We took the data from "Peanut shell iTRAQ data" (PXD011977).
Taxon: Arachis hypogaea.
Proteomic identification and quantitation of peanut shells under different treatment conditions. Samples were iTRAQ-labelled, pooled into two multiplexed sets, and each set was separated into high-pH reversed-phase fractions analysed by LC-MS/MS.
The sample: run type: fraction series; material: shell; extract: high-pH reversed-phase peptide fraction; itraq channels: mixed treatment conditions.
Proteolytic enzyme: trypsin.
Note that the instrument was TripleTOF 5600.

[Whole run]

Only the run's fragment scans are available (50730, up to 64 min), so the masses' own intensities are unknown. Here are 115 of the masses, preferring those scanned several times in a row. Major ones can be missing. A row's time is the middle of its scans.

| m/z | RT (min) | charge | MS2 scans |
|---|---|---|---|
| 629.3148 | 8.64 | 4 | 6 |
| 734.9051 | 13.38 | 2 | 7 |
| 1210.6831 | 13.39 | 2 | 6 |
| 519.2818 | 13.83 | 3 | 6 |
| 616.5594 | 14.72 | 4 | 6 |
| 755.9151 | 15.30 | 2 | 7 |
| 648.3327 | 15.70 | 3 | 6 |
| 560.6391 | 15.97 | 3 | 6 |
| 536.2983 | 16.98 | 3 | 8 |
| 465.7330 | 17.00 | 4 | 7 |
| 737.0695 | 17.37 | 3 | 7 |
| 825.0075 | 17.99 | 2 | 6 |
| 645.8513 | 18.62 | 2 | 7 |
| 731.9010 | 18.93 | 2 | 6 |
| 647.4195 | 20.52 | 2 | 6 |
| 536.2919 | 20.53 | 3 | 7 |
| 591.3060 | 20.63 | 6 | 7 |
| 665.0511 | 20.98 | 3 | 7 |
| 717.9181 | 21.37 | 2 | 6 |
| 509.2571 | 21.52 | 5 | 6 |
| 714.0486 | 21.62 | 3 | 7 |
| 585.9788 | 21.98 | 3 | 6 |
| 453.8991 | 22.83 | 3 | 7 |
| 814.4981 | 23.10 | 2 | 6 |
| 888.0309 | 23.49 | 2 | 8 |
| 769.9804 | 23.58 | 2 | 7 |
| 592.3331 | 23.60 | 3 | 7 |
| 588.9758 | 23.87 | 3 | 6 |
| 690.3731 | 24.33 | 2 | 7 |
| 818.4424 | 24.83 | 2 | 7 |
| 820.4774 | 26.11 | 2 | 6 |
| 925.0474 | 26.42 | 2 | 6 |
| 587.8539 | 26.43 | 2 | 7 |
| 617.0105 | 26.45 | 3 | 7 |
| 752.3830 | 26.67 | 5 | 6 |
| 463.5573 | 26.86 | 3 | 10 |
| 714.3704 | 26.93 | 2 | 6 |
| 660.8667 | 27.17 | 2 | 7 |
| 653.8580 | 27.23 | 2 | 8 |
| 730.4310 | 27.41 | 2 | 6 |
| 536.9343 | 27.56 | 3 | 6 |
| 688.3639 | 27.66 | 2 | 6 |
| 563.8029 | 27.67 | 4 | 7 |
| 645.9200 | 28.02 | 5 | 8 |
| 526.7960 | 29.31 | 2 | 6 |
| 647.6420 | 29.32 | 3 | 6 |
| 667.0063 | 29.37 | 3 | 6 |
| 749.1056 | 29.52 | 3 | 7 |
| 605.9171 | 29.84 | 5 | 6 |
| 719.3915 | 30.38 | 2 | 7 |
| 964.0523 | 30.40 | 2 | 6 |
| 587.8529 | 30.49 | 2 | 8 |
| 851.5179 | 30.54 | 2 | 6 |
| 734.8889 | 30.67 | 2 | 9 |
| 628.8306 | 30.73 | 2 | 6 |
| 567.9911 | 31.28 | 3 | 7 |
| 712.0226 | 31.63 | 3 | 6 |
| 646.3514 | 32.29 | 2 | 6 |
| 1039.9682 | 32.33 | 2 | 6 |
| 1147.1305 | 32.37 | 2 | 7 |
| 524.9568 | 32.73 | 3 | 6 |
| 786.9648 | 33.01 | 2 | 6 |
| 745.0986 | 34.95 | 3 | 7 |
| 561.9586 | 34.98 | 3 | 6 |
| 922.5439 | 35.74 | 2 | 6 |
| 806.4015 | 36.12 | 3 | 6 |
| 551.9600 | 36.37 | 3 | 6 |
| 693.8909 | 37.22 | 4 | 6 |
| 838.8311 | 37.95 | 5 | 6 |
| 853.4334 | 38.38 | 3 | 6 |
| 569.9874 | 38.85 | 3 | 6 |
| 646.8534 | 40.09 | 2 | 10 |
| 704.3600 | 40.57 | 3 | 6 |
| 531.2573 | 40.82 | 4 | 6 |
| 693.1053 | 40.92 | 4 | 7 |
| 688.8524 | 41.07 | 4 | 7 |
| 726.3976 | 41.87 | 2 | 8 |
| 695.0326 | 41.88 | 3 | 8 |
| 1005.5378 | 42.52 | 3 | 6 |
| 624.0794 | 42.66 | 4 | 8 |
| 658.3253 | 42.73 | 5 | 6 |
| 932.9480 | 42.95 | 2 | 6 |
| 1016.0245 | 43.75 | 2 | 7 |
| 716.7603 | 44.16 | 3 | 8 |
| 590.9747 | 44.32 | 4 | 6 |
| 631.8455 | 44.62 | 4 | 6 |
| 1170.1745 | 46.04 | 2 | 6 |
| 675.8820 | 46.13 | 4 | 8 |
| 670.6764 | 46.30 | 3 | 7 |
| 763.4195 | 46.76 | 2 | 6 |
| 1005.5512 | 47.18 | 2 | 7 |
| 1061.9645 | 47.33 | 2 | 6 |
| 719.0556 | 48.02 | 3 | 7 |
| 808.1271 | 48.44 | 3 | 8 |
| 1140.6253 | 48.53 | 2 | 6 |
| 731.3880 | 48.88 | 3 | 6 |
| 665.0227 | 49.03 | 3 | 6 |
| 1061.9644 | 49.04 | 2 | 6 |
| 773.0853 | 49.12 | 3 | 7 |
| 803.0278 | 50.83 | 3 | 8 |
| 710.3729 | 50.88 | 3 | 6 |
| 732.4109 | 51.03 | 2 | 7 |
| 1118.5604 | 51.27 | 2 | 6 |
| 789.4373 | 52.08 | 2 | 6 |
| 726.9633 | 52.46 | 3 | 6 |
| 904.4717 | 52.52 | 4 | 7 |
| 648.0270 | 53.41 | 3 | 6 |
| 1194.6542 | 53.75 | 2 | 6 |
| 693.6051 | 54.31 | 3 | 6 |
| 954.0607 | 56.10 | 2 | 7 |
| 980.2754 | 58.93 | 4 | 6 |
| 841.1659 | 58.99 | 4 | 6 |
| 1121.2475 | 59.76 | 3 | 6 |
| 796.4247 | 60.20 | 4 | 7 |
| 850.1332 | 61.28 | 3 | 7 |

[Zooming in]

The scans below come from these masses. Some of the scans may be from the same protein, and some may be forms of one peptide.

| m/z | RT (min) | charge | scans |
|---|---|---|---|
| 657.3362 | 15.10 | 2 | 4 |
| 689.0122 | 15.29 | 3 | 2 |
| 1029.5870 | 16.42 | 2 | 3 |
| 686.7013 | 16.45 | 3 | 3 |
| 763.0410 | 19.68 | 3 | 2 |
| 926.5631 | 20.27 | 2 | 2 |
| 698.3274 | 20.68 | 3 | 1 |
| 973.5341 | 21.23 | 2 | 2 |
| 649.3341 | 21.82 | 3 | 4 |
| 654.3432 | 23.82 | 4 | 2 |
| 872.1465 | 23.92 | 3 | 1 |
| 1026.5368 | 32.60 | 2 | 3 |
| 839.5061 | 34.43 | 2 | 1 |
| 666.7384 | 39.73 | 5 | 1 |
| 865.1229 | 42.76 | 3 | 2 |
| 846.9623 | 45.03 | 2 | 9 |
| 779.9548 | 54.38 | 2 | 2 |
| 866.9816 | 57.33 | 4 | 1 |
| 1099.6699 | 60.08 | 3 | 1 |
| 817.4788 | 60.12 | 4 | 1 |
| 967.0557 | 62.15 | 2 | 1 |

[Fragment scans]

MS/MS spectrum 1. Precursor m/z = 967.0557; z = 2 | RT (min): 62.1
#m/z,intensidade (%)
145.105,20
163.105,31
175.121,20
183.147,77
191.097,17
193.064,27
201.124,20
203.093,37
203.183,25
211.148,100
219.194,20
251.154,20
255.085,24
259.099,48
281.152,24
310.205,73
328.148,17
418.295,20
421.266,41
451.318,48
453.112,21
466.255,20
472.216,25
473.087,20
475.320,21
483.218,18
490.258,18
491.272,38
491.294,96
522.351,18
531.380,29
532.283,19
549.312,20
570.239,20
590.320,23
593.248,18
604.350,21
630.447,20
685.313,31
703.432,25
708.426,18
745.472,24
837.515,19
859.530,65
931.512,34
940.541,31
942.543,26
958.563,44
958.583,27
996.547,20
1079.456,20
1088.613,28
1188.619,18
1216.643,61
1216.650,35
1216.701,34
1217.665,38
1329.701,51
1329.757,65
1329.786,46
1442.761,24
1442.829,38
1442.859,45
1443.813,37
Interpreted peaks:
ion	m/z
y2	281.15
y4	491.29
b1	418.30
b2	531.38
b3	630.45
b4	745.47
b5	859.53
b6	958.58
b8	1216.65
b9	1329.76
b10	1442.83
prec-NH3^2	958.56
Peptide matches:
1. (itraq8)-LLVDNVEELLPIVY: very high, 99%

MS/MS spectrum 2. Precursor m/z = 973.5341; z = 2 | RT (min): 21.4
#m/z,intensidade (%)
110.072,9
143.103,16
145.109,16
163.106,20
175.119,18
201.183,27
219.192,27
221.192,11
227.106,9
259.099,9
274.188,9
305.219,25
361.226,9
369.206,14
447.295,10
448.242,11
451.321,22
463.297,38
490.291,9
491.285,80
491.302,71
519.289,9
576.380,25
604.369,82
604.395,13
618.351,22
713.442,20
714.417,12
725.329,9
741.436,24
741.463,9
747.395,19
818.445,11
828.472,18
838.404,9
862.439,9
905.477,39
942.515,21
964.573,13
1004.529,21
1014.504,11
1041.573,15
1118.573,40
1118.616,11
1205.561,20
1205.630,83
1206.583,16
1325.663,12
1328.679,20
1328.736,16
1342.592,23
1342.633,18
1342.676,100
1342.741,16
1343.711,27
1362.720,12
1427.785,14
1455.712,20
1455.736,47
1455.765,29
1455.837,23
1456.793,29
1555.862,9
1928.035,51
Interpreted peaks:
ion	m/z
y1	175.12
y2	274.19
y3	361.23
y5	519.29
y6	618.35
y7	747.40
y8	818.45
y9	905.48
y10	1004.53
y11	1118.57
y12	1205.63
y13	1342.68
y14	1455.77
b1	491.29
b2	604.37
b3	741.44
b4	828.47
b5	942.52
b6	1041.57
b9	1328.68
b10	1427.79
y13-NH3	1325.66
a1	463.30
a2	576.38
a3	713.44
H immonium	110.07
Peptide matches:
1. (itraq8)-WIHSNVSAEVASSVR: very high, 99%

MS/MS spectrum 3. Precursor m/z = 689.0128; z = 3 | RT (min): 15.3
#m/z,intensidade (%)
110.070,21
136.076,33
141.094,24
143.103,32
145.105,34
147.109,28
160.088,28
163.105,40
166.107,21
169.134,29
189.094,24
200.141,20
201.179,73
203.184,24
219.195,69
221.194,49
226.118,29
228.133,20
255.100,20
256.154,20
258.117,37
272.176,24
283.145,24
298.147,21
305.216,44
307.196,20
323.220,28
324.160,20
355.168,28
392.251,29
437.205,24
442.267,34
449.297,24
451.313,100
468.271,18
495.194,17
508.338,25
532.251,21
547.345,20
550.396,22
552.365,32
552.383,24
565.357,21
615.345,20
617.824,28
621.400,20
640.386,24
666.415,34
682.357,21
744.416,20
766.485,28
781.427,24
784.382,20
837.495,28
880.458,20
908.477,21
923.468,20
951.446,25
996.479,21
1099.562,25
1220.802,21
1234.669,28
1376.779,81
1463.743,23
Interpreted peaks:
ion	m/z
y1	451.31
y2	565.36
y3	666.42
y4	781.43
y8	1234.67
y8^2	617.82
b2	228.13
y2-H2O	547.35
a2	200.14
Peptide matches:
1. NLMQGSTVPQEVDTNK(itraq8): moderate, 80%

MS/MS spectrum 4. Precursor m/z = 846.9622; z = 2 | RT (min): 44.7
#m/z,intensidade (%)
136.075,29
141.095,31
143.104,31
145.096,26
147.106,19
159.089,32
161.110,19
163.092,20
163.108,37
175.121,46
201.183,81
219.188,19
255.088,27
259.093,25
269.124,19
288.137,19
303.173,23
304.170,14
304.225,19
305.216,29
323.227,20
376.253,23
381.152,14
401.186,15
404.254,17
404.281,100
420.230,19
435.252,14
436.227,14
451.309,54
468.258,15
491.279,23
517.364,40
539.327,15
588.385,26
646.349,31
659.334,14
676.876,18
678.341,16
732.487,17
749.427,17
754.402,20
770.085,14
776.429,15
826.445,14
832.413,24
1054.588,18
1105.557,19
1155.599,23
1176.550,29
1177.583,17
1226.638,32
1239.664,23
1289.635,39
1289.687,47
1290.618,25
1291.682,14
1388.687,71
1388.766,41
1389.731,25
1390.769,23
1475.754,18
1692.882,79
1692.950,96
Interpreted peaks:
ion	m/z
y1	175.12
y2	303.17
y5	646.35
y7	832.41
y10	1176.55
y11	1289.64
b1	404.28
b2	517.36
b10	1390.77
Peptide matches:
1. (itraq8)-VIAC(cam)IGETLEQR: very high, 99%

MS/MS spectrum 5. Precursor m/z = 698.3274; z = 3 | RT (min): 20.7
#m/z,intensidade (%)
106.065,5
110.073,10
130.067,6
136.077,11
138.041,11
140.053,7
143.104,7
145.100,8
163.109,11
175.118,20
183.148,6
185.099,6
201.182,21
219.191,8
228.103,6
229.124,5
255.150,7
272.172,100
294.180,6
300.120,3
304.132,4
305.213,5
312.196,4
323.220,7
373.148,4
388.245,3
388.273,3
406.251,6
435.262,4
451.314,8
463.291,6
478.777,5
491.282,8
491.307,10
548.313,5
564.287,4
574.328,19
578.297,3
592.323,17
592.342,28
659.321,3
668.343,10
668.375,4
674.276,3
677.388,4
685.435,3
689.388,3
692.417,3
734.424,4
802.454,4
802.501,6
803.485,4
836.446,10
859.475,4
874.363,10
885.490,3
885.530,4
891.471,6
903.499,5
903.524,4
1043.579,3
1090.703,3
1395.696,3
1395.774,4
Interpreted peaks:
ion	m/z
y1	175.12
y2	272.17
y6	674.28
y8	874.36
b1	491.28
b2	592.34
b3	689.39
b5	903.52
y3-H2O^2	185.10
b2-H2O	574.33
b5-H2O	885.53
b7-H2O	1043.58
a1	463.29
whole tag	305.21
Peptide matches:
1. (itraq8)-WTPITASSAAEDDGDPR: very high, 99%

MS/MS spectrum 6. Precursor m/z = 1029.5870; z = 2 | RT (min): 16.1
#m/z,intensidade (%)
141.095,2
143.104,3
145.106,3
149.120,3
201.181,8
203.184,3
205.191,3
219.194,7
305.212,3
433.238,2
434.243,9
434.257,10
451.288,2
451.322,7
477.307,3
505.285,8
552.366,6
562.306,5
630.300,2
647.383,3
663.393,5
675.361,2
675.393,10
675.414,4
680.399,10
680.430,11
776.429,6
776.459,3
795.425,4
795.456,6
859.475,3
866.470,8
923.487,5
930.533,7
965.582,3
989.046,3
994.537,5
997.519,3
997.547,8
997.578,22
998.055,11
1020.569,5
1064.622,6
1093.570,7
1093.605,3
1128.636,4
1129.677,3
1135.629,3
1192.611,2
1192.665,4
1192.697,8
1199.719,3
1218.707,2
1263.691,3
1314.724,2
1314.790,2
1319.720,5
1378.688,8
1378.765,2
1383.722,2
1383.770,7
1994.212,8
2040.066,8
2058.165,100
Interpreted peaks:
ion	m/z
y1	451.32
y2	552.37
y3	680.43
y4	795.46
y7	1064.62
y10	1383.72
b1	434.26
b2	505.29
b3	562.31
b4	675.39
b5	776.46
b6	923.49
b7	994.54
b8	1093.57
b9	1192.67
b10	1263.69
y3-NH3	663.39
y9-CH4SO	1218.71
b11-CH4SO	1314.72
prec-CH4SO^2	997.58
prec-H2O^2	1020.57
whole tag	305.21
Peptide matches:
1. (itraq8)-EAGITM(ox)AVVADQTK(itraq8): very high, 99%

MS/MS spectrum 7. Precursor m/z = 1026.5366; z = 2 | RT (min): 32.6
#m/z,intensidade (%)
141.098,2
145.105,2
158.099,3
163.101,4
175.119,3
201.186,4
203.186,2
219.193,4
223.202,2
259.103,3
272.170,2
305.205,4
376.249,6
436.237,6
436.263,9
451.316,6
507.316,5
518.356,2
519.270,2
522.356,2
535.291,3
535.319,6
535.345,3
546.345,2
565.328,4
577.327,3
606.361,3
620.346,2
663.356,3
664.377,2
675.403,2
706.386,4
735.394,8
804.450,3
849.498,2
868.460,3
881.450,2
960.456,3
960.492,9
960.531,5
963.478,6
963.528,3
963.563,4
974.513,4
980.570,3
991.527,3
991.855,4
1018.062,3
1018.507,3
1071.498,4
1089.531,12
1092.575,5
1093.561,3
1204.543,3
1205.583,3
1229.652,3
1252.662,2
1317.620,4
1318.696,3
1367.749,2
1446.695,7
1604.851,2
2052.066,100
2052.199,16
Interpreted peaks:
ion	m/z
y1	175.12
y4	535.29
y5	663.36
y8	960.49
y9	1089.53
y10	1204.54
y11	1317.62
y12	1446.70
b2	535.32
b3	606.36
b4	735.39
b6	963.53
b7	1092.58
Peptide matches:
1. (itraq8)-MVAELDEPAEQNFVR: very high, 99%

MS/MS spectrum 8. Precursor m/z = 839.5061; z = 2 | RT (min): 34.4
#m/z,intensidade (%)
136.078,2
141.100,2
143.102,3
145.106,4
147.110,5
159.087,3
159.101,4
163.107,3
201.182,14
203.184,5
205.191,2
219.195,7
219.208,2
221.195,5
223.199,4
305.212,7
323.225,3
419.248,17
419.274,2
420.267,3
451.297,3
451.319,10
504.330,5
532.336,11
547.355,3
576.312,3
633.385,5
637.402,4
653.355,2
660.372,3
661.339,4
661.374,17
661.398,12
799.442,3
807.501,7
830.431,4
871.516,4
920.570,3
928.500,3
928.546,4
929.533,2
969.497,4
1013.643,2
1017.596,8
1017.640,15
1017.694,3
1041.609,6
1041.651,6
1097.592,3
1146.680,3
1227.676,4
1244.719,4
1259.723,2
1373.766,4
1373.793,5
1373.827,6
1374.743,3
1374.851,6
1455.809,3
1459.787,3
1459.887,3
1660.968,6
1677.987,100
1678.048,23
Interpreted peaks:
ion	m/z
y1	451.32
y2	637.40
y4	807.50
y5	920.57
y6	1017.64
y7	1146.68
b1	419.25
b2	532.34
b3	661.37
b5	871.52
b6	928.55
b7	1041.61
a3	633.39
whole tag	305.21
Peptide matches:
1. (itraq8)-NLEPLGLWK(itraq8): very high, 99%

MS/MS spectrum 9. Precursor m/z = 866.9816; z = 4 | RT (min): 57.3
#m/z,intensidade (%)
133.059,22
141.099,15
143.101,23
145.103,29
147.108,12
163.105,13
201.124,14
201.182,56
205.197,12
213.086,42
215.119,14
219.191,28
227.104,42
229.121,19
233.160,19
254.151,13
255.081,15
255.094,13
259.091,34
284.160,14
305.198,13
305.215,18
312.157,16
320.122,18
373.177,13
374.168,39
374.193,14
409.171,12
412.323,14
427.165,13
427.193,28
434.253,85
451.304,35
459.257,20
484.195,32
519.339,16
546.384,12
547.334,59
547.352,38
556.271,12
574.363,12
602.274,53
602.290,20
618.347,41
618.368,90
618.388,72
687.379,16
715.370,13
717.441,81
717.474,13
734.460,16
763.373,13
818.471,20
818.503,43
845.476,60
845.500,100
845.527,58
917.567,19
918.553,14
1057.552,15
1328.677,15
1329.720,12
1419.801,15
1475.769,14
Interpreted peaks:
ion	m/z
y1	133.06
b1	434.25
b2	547.33
b3	618.37
b4	717.44
b5	845.50
b10	1328.68
b11	1475.77
y2-NH3	229.12
a2	519.34
int DGF	320.12
int PEF	374.17
int PEFID	602.27
Peptide matches:
1. (itraq8)-ELAVQPDVDGFLVGGASLK(itraq8)PEFIDIIN: high, 90%

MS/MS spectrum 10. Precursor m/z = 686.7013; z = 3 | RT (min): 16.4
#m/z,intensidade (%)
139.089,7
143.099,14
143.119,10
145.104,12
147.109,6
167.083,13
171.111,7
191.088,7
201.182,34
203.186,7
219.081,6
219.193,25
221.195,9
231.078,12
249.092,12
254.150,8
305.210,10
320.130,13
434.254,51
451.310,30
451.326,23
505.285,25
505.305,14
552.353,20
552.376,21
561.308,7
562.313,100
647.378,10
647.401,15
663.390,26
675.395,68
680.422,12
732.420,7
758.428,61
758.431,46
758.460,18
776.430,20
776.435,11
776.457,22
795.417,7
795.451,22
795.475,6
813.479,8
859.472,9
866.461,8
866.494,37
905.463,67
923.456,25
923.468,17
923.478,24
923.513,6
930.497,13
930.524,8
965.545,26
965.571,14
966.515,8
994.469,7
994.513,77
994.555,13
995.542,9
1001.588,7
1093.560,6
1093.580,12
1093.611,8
Same neutral mass as scan 6, in a different charge state and at about the same time. The peaks in common include that scan's b1, b2, b3, b4, b6, b8, y3 and y4.
Interpreted peaks:
ion	m/z
y3	680.42
y4	795.45
y5	866.49
y6	965.55
b1	434.25
b2	505.29
b3	562.31
b4	675.40
b5	776.44
b6	923.48
b7	994.51
b8	1093.58
y3-NH3	663.39
b5-H2O	758.43
b6-H2O	905.46
a4	647.40
a7	966.52
int GI	171.11
int M(ox)A	219.08
whole tag	305.21
Peptide matches:
1. (itraq8)-EAGITM(ox)AVVADQTK(itraq8): very high, 99%

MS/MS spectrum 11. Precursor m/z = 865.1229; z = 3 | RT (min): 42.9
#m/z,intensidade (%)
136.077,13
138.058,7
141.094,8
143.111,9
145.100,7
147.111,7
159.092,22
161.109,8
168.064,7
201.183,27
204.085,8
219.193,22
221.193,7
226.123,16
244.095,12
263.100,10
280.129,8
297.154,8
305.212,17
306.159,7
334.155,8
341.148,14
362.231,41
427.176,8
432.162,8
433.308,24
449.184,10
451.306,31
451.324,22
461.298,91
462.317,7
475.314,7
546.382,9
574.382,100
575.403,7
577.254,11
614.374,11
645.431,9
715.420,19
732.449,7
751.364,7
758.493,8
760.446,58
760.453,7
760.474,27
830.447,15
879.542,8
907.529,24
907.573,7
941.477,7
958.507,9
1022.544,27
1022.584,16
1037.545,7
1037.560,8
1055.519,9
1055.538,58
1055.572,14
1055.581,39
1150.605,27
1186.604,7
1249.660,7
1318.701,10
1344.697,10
Interpreted peaks:
ion	m/z
y1	451.32
y2	614.37
y3	715.42
y4	830.45
y5	958.51
y6	1055.57
y7	1186.60
y9	1344.70
b1	362.23
b2	461.30
b3	574.38
b4	760.47
b5	907.53
b6	1022.54
b7	1150.61
b8	1249.66
y5-NH3	941.48
y6-H2O	1037.56
b9-H2O	1318.70
a2	433.31
a3	546.38
int FD	263.10
int WF-CO	306.16
int WF	334.16
Y immonium	136.08
W immonium	159.09
whole tag	305.21
Peptide matches:
1. (itraq8)-GVIWFDQVSAMPQDTYK(itraq8): very high, 99%

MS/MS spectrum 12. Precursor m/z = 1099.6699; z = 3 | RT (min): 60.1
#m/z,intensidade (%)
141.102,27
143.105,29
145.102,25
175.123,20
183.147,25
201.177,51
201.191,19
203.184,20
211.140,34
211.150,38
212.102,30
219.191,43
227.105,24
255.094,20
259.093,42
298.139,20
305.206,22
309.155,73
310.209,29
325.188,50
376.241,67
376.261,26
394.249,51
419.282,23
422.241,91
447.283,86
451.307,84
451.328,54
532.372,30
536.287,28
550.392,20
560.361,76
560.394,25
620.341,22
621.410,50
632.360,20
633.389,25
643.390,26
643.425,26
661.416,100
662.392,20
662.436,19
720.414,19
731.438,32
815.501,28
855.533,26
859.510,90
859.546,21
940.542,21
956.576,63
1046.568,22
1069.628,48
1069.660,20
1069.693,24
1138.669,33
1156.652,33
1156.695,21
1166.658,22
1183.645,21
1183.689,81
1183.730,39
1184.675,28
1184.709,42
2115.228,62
Interpreted peaks:
ion	m/z
y2	550.39
y5	855.53
y8	1156.70
b2	447.28
b3	560.36
b4	661.42
b6	859.51
b7	956.58
b8	1069.66
b9	1183.69
y4-NH3^2	376.24
y8-H2O	1138.67
b9-NH3	1166.66
a3	532.37
int NPP	309.16
int PLN	325.19
int PLNP	422.24
int PTPLNP	620.34
Peptide matches:
1. (itraq8)-AALTPTPLNPPNLPLVLNSITSFAVK(itraq8): high, 90%

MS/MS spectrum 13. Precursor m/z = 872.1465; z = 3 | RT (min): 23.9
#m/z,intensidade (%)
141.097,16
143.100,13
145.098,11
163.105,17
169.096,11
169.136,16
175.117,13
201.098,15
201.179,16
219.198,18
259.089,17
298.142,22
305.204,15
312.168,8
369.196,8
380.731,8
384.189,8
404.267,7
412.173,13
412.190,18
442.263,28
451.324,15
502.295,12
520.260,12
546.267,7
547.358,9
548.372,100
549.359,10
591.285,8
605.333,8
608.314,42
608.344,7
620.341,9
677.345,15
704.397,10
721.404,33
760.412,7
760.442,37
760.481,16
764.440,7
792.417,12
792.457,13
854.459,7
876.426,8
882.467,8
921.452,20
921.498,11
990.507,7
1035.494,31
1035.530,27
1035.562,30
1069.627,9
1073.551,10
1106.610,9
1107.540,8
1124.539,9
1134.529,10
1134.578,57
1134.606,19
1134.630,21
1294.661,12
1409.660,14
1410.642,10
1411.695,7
Interpreted peaks:
ion	m/z
y1	451.32
y2	548.37
y4	760.44
y4^2	380.73
b3	608.31
b4	721.40
b6	921.50
b7	1035.53
b8	1134.61
a8	1106.61
int PAE	298.14
Peptide matches:
1. (itraq8)-STDIAENVPAENPVIPDPK(itraq8): high, 90%

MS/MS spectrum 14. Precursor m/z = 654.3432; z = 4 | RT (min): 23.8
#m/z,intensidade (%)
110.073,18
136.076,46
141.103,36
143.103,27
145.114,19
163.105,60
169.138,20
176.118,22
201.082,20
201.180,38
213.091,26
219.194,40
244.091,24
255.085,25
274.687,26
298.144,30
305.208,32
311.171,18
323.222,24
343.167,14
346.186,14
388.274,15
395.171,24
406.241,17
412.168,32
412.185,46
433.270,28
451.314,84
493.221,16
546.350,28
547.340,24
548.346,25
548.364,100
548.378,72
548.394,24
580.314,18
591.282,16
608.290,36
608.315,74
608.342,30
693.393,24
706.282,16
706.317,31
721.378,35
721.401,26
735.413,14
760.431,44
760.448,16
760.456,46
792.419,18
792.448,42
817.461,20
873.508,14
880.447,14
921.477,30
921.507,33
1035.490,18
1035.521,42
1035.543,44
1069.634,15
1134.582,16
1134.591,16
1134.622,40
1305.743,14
Same neutral mass as scan 13, at another charge and at about the same time. Recurring here: scan 13's b3, b4, b7, b8, y1, y2 and y4.
Interpreted peaks:
ion	m/z
y1	451.31
y2	548.38
y2^2	274.69
y4	760.45
b3	608.32
b4	721.40
b5	792.45
b6	921.48
b7	1035.52
b8	1134.59
a3	580.31
int NVP	311.17
Peptide matches:
1. (itraq8)-STDIAENVPAENPVIPDPK(itraq8): very high, 99%

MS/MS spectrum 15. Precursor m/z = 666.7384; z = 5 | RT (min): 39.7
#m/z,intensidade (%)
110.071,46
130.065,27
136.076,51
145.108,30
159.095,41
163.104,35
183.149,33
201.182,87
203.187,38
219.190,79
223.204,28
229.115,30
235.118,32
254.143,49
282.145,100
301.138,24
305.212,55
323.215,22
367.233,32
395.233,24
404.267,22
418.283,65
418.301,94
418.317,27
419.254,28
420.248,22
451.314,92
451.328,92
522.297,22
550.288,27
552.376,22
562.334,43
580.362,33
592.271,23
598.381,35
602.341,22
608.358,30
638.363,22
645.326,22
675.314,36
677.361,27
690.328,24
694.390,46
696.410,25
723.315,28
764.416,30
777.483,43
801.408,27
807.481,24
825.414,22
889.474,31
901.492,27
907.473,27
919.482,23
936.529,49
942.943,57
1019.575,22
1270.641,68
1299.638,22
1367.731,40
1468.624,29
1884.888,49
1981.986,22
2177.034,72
Interpreted peaks:
ion	m/z
y1	451.31
y2	580.36
y3	694.39
y4	807.48
y5	936.53
b1	418.30
b8	1299.64
b13	1884.89
b13^2	942.94
b14	1981.99
y3-NH3	677.36
y4-H2O^2	395.23
y5-NH3	919.48
H immonium	110.07
Y immonium	136.08
W immonium	159.10
whole tag	305.21
Peptide matches:
1. (itraq8)-IPC(cam)AETWHHYIGDPITVVELNEK(itraq8): high, 90%

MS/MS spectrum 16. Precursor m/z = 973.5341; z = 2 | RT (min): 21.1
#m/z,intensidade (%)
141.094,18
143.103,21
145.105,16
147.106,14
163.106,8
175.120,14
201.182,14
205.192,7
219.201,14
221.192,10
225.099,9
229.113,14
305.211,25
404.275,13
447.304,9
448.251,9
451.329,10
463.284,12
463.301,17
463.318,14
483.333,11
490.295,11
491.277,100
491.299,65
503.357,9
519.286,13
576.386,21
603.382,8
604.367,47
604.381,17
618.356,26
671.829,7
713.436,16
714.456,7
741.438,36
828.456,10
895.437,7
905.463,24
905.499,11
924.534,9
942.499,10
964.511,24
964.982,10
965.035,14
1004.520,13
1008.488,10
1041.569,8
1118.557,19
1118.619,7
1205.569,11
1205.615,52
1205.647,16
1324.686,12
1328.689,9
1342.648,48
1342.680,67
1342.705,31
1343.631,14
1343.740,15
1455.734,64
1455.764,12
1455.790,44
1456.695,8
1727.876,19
The same precursor as scan 2 and at about the same time. Recurring here: that scan's y1, y5, y6, y9, y10, y12, y13 and y14.
Interpreted peaks:
ion	m/z
y1	175.12
y4	448.25
y5	519.29
y6	618.36
y9	905.46
y10	1004.52
y12	1205.62
y13	1342.68
y13^2	671.83
y14	1455.76
b1	491.30
b2	604.38
b3	741.44
b4	828.46
b5	942.50
b6	1041.57
b9	1328.69
y13-H2O	1324.69
a1	463.30
a2	576.39
a3	713.44
prec-H2O^2	964.51
whole tag	305.21
Peptide matches:
1. (itraq8)-WIHSNVSAEVASSVR: very high, 99%

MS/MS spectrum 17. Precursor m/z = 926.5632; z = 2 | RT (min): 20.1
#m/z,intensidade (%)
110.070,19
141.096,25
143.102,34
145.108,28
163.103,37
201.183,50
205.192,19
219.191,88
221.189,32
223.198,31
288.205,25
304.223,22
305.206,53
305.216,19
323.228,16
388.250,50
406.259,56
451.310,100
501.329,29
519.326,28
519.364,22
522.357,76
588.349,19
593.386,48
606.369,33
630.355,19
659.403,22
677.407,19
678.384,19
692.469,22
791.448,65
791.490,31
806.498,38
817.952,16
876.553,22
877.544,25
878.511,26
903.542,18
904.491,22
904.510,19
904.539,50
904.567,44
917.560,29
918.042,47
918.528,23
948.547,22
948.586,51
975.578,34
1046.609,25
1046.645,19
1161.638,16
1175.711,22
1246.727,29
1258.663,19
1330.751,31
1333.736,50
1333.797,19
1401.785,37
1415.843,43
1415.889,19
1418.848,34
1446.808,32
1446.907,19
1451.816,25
Interpreted peaks:
ion	m/z
y1	451.31
y2	522.36
y3	593.39
y4	692.47
y5	806.50
y6	877.54
y7	948.59
y9	1175.71
y9^2	588.35
y10	1246.73
y11	1333.80
b1	406.26
b3	606.37
b4	677.41
b5	791.45
b6	904.54
b7	975.58
b8	1046.61
b11	1330.75
b12	1401.79
b2-H2O	501.33
b4-H2O	659.40
prec-H2O^2	917.56
prec-NH3^2	918.04
Peptide matches:
1. (itraq8)-TISANIAANVAAK(itraq8): very high, 99%

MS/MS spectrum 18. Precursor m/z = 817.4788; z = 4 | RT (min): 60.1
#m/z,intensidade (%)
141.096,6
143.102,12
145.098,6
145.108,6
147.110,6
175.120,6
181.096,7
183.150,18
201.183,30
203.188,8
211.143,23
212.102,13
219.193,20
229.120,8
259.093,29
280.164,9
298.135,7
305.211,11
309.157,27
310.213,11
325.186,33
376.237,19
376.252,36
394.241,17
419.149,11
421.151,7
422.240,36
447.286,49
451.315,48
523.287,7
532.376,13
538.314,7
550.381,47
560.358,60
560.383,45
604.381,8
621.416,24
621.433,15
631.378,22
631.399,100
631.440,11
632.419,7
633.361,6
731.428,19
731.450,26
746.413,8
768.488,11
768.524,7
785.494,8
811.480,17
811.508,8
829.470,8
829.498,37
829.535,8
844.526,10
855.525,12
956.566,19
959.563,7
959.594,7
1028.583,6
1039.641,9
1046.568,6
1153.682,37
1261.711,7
Interpreted peaks:
ion	m/z
y1	451.32
y2	550.38
y3	621.42
y4	768.49
y5	855.53
y6	956.57
b1	376.25
b2	447.29
b3	560.36
b4	631.40
b6	829.50
b8	1039.64
b9	1153.68
y4-NH3^2	376.24
y21-NH3^2	1261.71
b6-H2O	811.51
a3	532.38
int PL-CO	183.15
int PL	211.14
int NP	212.10
int PLV	310.21
int PLN	325.19
int PLNP	422.24
int PTPLN	523.29
whole tag	305.21
Peptide matches:
1. (itraq8)-AALAPTPLNPPNLPLVLNSITSFAVK(itraq8): high, 90%

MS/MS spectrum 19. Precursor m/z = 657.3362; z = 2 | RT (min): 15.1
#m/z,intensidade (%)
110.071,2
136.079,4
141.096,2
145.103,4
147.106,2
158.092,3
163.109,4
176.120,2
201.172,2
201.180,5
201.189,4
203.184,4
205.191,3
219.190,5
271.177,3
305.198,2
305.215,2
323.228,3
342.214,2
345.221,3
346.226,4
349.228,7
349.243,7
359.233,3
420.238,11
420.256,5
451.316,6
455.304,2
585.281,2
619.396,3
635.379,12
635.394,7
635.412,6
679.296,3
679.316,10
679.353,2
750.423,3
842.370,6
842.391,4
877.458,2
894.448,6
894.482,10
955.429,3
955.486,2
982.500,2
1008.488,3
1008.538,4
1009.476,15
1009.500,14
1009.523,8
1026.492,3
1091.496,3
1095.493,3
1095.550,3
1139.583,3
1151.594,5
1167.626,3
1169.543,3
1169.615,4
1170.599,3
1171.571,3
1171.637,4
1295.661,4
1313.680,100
Interpreted peaks:
ion	m/z
y3	359.23
y5	635.39
y6	750.42
y8	894.48
b1	420.24
b4	679.32
b5	842.39
b6	955.49
b7	1026.49
b8	1139.58
y1-NH3	158.09
y2-NH3	271.18
y3-NH3	342.21
y4-NH3	455.30
y8-NH3	877.46
b7-H2O	1008.49
whole tag	305.22
Peptide matches:
1. (itraq8)-DGSDYIALR: very high, 99%

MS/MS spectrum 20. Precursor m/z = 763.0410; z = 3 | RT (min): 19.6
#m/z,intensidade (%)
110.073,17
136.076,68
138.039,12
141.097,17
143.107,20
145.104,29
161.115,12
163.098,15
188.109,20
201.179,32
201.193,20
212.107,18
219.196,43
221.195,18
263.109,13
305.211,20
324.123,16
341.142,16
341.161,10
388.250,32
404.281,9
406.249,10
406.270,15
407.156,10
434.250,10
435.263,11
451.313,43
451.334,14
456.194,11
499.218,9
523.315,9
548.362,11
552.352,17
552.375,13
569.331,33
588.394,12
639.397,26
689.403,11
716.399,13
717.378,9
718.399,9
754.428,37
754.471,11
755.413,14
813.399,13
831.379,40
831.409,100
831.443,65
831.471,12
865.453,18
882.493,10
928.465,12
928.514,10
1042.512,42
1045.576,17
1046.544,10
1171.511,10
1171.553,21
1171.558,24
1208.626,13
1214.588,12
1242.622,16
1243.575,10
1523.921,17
Interpreted peaks:
ion	m/z
y1	451.31
y2	552.38
y3	639.40
y4	754.43
y5	882.49
b2	569.33
b3	716.40
b4	831.41
b5	928.47
b6	1042.51
b7	1171.56
y5-NH3	865.45
b4-H2O	813.40
int YQD	407.16
Y immonium	136.08
whole tag	305.21
Peptide matches:
1. (itraq8)-TYFDPNEAYQDSTK(itraq8): very high, 99%

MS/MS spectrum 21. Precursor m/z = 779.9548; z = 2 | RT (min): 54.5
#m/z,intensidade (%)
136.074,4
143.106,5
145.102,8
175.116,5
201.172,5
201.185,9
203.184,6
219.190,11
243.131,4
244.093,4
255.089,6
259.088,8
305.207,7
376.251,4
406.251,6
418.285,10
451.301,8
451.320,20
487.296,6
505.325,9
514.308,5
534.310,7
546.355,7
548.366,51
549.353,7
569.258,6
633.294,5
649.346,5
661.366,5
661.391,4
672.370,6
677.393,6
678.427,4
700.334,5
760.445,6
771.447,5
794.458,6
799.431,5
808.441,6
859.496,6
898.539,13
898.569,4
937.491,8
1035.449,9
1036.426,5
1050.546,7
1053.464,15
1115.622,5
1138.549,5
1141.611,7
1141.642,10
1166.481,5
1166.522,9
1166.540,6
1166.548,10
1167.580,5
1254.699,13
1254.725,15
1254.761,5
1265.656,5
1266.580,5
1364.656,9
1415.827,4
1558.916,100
Interpreted peaks:
ion	m/z
y1	175.12
y6	672.37
y8	898.54
y10	1141.64
b2	546.36
b3	661.39
b7	1115.62
prec-NH3^2	771.45
prec	1558.92
whole tag	305.21
Peptide matches:
1. (itraq8)-IQDILNNIVGR: high, 90%

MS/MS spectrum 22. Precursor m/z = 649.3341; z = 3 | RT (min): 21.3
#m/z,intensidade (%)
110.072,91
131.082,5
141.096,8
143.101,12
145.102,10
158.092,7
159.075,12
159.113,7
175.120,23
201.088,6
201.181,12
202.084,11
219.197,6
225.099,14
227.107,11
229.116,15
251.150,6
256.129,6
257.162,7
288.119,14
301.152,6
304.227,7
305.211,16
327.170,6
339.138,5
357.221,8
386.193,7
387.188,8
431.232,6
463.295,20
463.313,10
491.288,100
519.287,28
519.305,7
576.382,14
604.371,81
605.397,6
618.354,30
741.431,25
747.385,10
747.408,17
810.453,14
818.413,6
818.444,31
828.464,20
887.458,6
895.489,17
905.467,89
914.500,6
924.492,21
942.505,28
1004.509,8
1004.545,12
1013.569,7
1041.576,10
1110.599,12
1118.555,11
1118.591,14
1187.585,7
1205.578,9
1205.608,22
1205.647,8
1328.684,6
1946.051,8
Same neutral mass as scan 2, in a different charge state and at about the same time. Recurring here: that scan's y5, y6, y7, y8, y9, y10, y11 and y12.
Interpreted peaks:
ion	m/z
y1	175.12
y5	519.29
y6	618.35
y7	747.41
y8	818.44
y9	905.47
y10	1004.55
y11	1118.59
y12	1205.61
b1	491.29
b2	604.37
b3	741.43
b4	828.46
b5	942.51
b6	1041.58
b9	1328.68
y1-NH3	158.09
y2-NH3	257.16
y9-H2O	887.46
y12-H2O	1187.59
b4-H2O	810.45
b5-H2O	924.49
b7-H2O	1110.60
a1	463.30
a2	576.38
int SA-CO	131.08
int SA	159.08
int AE	201.09
int HS	225.10
int EV	229.12
int IH	251.15
int SAE	288.12
int SNV	301.15
int HSN	339.14
int VSAE	387.19
H immonium	110.07
whole tag	305.21
Peptide matches:
1. (itraq8)-WIHSNVSAEVASSVR: very high, 99%

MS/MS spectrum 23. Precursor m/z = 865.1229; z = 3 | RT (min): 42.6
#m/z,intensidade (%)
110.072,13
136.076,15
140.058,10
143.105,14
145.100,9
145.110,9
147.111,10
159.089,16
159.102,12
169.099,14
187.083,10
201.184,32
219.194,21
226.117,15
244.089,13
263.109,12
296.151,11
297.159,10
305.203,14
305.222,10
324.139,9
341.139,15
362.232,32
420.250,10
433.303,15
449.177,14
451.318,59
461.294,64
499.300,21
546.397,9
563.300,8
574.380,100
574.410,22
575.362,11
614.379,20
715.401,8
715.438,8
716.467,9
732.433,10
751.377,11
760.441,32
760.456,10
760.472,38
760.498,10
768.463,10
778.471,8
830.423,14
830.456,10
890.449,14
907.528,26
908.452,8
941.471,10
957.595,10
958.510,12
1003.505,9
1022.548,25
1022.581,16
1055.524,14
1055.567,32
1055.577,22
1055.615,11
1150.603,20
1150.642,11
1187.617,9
The same precursor as scan 11 and at about the same time. Recurring here: scan 11's b6, b7, y1, y2, y3, y4, y5 and y6.
Interpreted peaks:
ion	m/z
y1	451.32
y2	614.38
y3	715.44
y4	830.46
y5	958.51
y6	1055.57
b1	362.23
b2	461.29
b3	574.38
b4	760.47
b5	907.53
b6	1022.55
b7	1150.60
y5-NH3	941.47
y13-H2O^2	908.45
a2	433.30
a3	546.40
int PQ	226.12
int DQ	244.09
int WFD	449.18
Y immonium	136.08
W immonium	159.09
Peptide matches:
1. (itraq8)-GVIWFDQVSAMPQDTYK(itraq8): very high, 99%

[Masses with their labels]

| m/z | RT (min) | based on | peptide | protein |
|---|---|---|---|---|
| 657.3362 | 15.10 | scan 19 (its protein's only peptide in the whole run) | (itraq8)-DGSDYIALR | 20 kDa chaperonin, chloroplastic (A0A445DND4) (rests on one peptide) |
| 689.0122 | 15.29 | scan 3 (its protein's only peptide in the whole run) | NLMQGSTVPQEVDTNK(itraq8) (uncertain) | Transmembrane 9 superfamily member (A0A444XD67), if the peptide is right (rests on one peptide) |
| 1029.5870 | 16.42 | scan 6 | (itraq8)-EAGITM(ox)AVVADQTK(itraq8) | Triosephosphate isomerase (A0A444Y8D3) |
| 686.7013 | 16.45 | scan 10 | (itraq8)-EAGITM(ox)AVVADQTK(itraq8) | Triosephosphate isomerase (A0A444Y8D3) |
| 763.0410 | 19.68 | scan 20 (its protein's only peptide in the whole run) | (itraq8)-TYFDPNEAYQDSTK(itraq8) | WD40 repeat-containing protein SMU1 (A0A445AL57) (rests on one peptide) |
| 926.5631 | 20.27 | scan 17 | (itraq8)-TISANIAANVAAK(itraq8) | Malic enzyme (A0A445D2W2) |
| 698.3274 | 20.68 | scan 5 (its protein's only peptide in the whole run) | (itraq8)-WTPITASSAAEDDGDPR | Uncharacterized protein (A0A445AP34) (rests on one peptide) |
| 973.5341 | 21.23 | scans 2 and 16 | (itraq8)-WIHSNVSAEVASSVR | Triosephosphate isomerase (A0A444Y8D3) |
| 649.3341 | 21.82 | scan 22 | (itraq8)-WIHSNVSAEVASSVR | Triosephosphate isomerase (A0A444Y8D3) |
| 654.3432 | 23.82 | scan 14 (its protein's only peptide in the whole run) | (itraq8)-STDIAENVPAENPVIPDPK(itraq8) | TBC1 domain family member 15 (A0A445AW06) (rests on one peptide) |
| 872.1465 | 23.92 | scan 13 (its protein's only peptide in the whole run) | (itraq8)-STDIAENVPAENPVIPDPK(itraq8) | TBC1 domain family member 15 (A0A445AW06) (rests on one peptide) |
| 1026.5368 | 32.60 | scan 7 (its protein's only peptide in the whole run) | (itraq8)-MVAELDEPAEQNFVR | magnesium chelatase (A0A445AIA6) (rests on one peptide) |
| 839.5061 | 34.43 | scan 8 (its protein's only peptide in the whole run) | (itraq8)-NLEPLGLWK(itraq8) | PECT (rests on one peptide) |
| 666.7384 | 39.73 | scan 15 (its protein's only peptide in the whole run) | (itraq8)-IPC(cam)AETWHHYIGDPITVVELNEK(itraq8) | DUF985 domain-containing protein (A0A445EP73) (rests on one peptide) |
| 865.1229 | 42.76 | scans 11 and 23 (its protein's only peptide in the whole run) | (itraq8)-GVIWFDQVSAMPQDTYK(itraq8) | non-reducing end alpha-L-arabinofuranosidase (A0A444YQ98) (rests on one peptide) |
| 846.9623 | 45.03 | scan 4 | (itraq8)-VIAC(cam)IGETLEQR | Triosephosphate isomerase (A0A444Y8D3) |
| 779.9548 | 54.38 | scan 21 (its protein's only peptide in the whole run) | (itraq8)-IQDILNNIVGR | Glutaredoxin domain-containing protein (A0A445DXB7) (rests on one peptide) |
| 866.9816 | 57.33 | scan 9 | (itraq8)-ELAVQPDVDGFLVGGASLK(itraq8)PEFIDIIN | a variant or close relative of Triosephosphate isomerase (A0A444Y8D3) |
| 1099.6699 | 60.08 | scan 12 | (itraq8)-AALTPTPLNPPNLPLVLNSITSFAVK(itraq8) | Tyrosinase copper-binding domain-containing protein (A0A444ZWV1) |
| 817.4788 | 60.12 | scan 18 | (itraq8)-AALAPTPLNPPNLPLVLNSITSFAVK(itraq8) | a variant or close relative of Tyrosinase copper-binding domain-containing protein (A0A444ZWV1) |
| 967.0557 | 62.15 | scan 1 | (itraq8)-LLVDNVEELLPIVY | Malic enzyme (A0A445D2W2) |

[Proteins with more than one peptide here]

- Scans 1 and 17: 2 peptides of Malic enzyme (Ahy_A05g023259, A0A445D2W2). These scans cover residues 141-154 and 561-573 of its 606 residues.
- Scans 2, 4, 6, 9, 10, 16 and 22: 4 peptides of Triosephosphate isomerase (Ahy_B08g094191, A0A444Y8D3) or of its close relatives.
- Scans 12 and 18: 2 peptides of Tyrosinase copper-binding domain-containing protein (Ahy_B03g063277, A0A444ZWV1) or of its close relatives.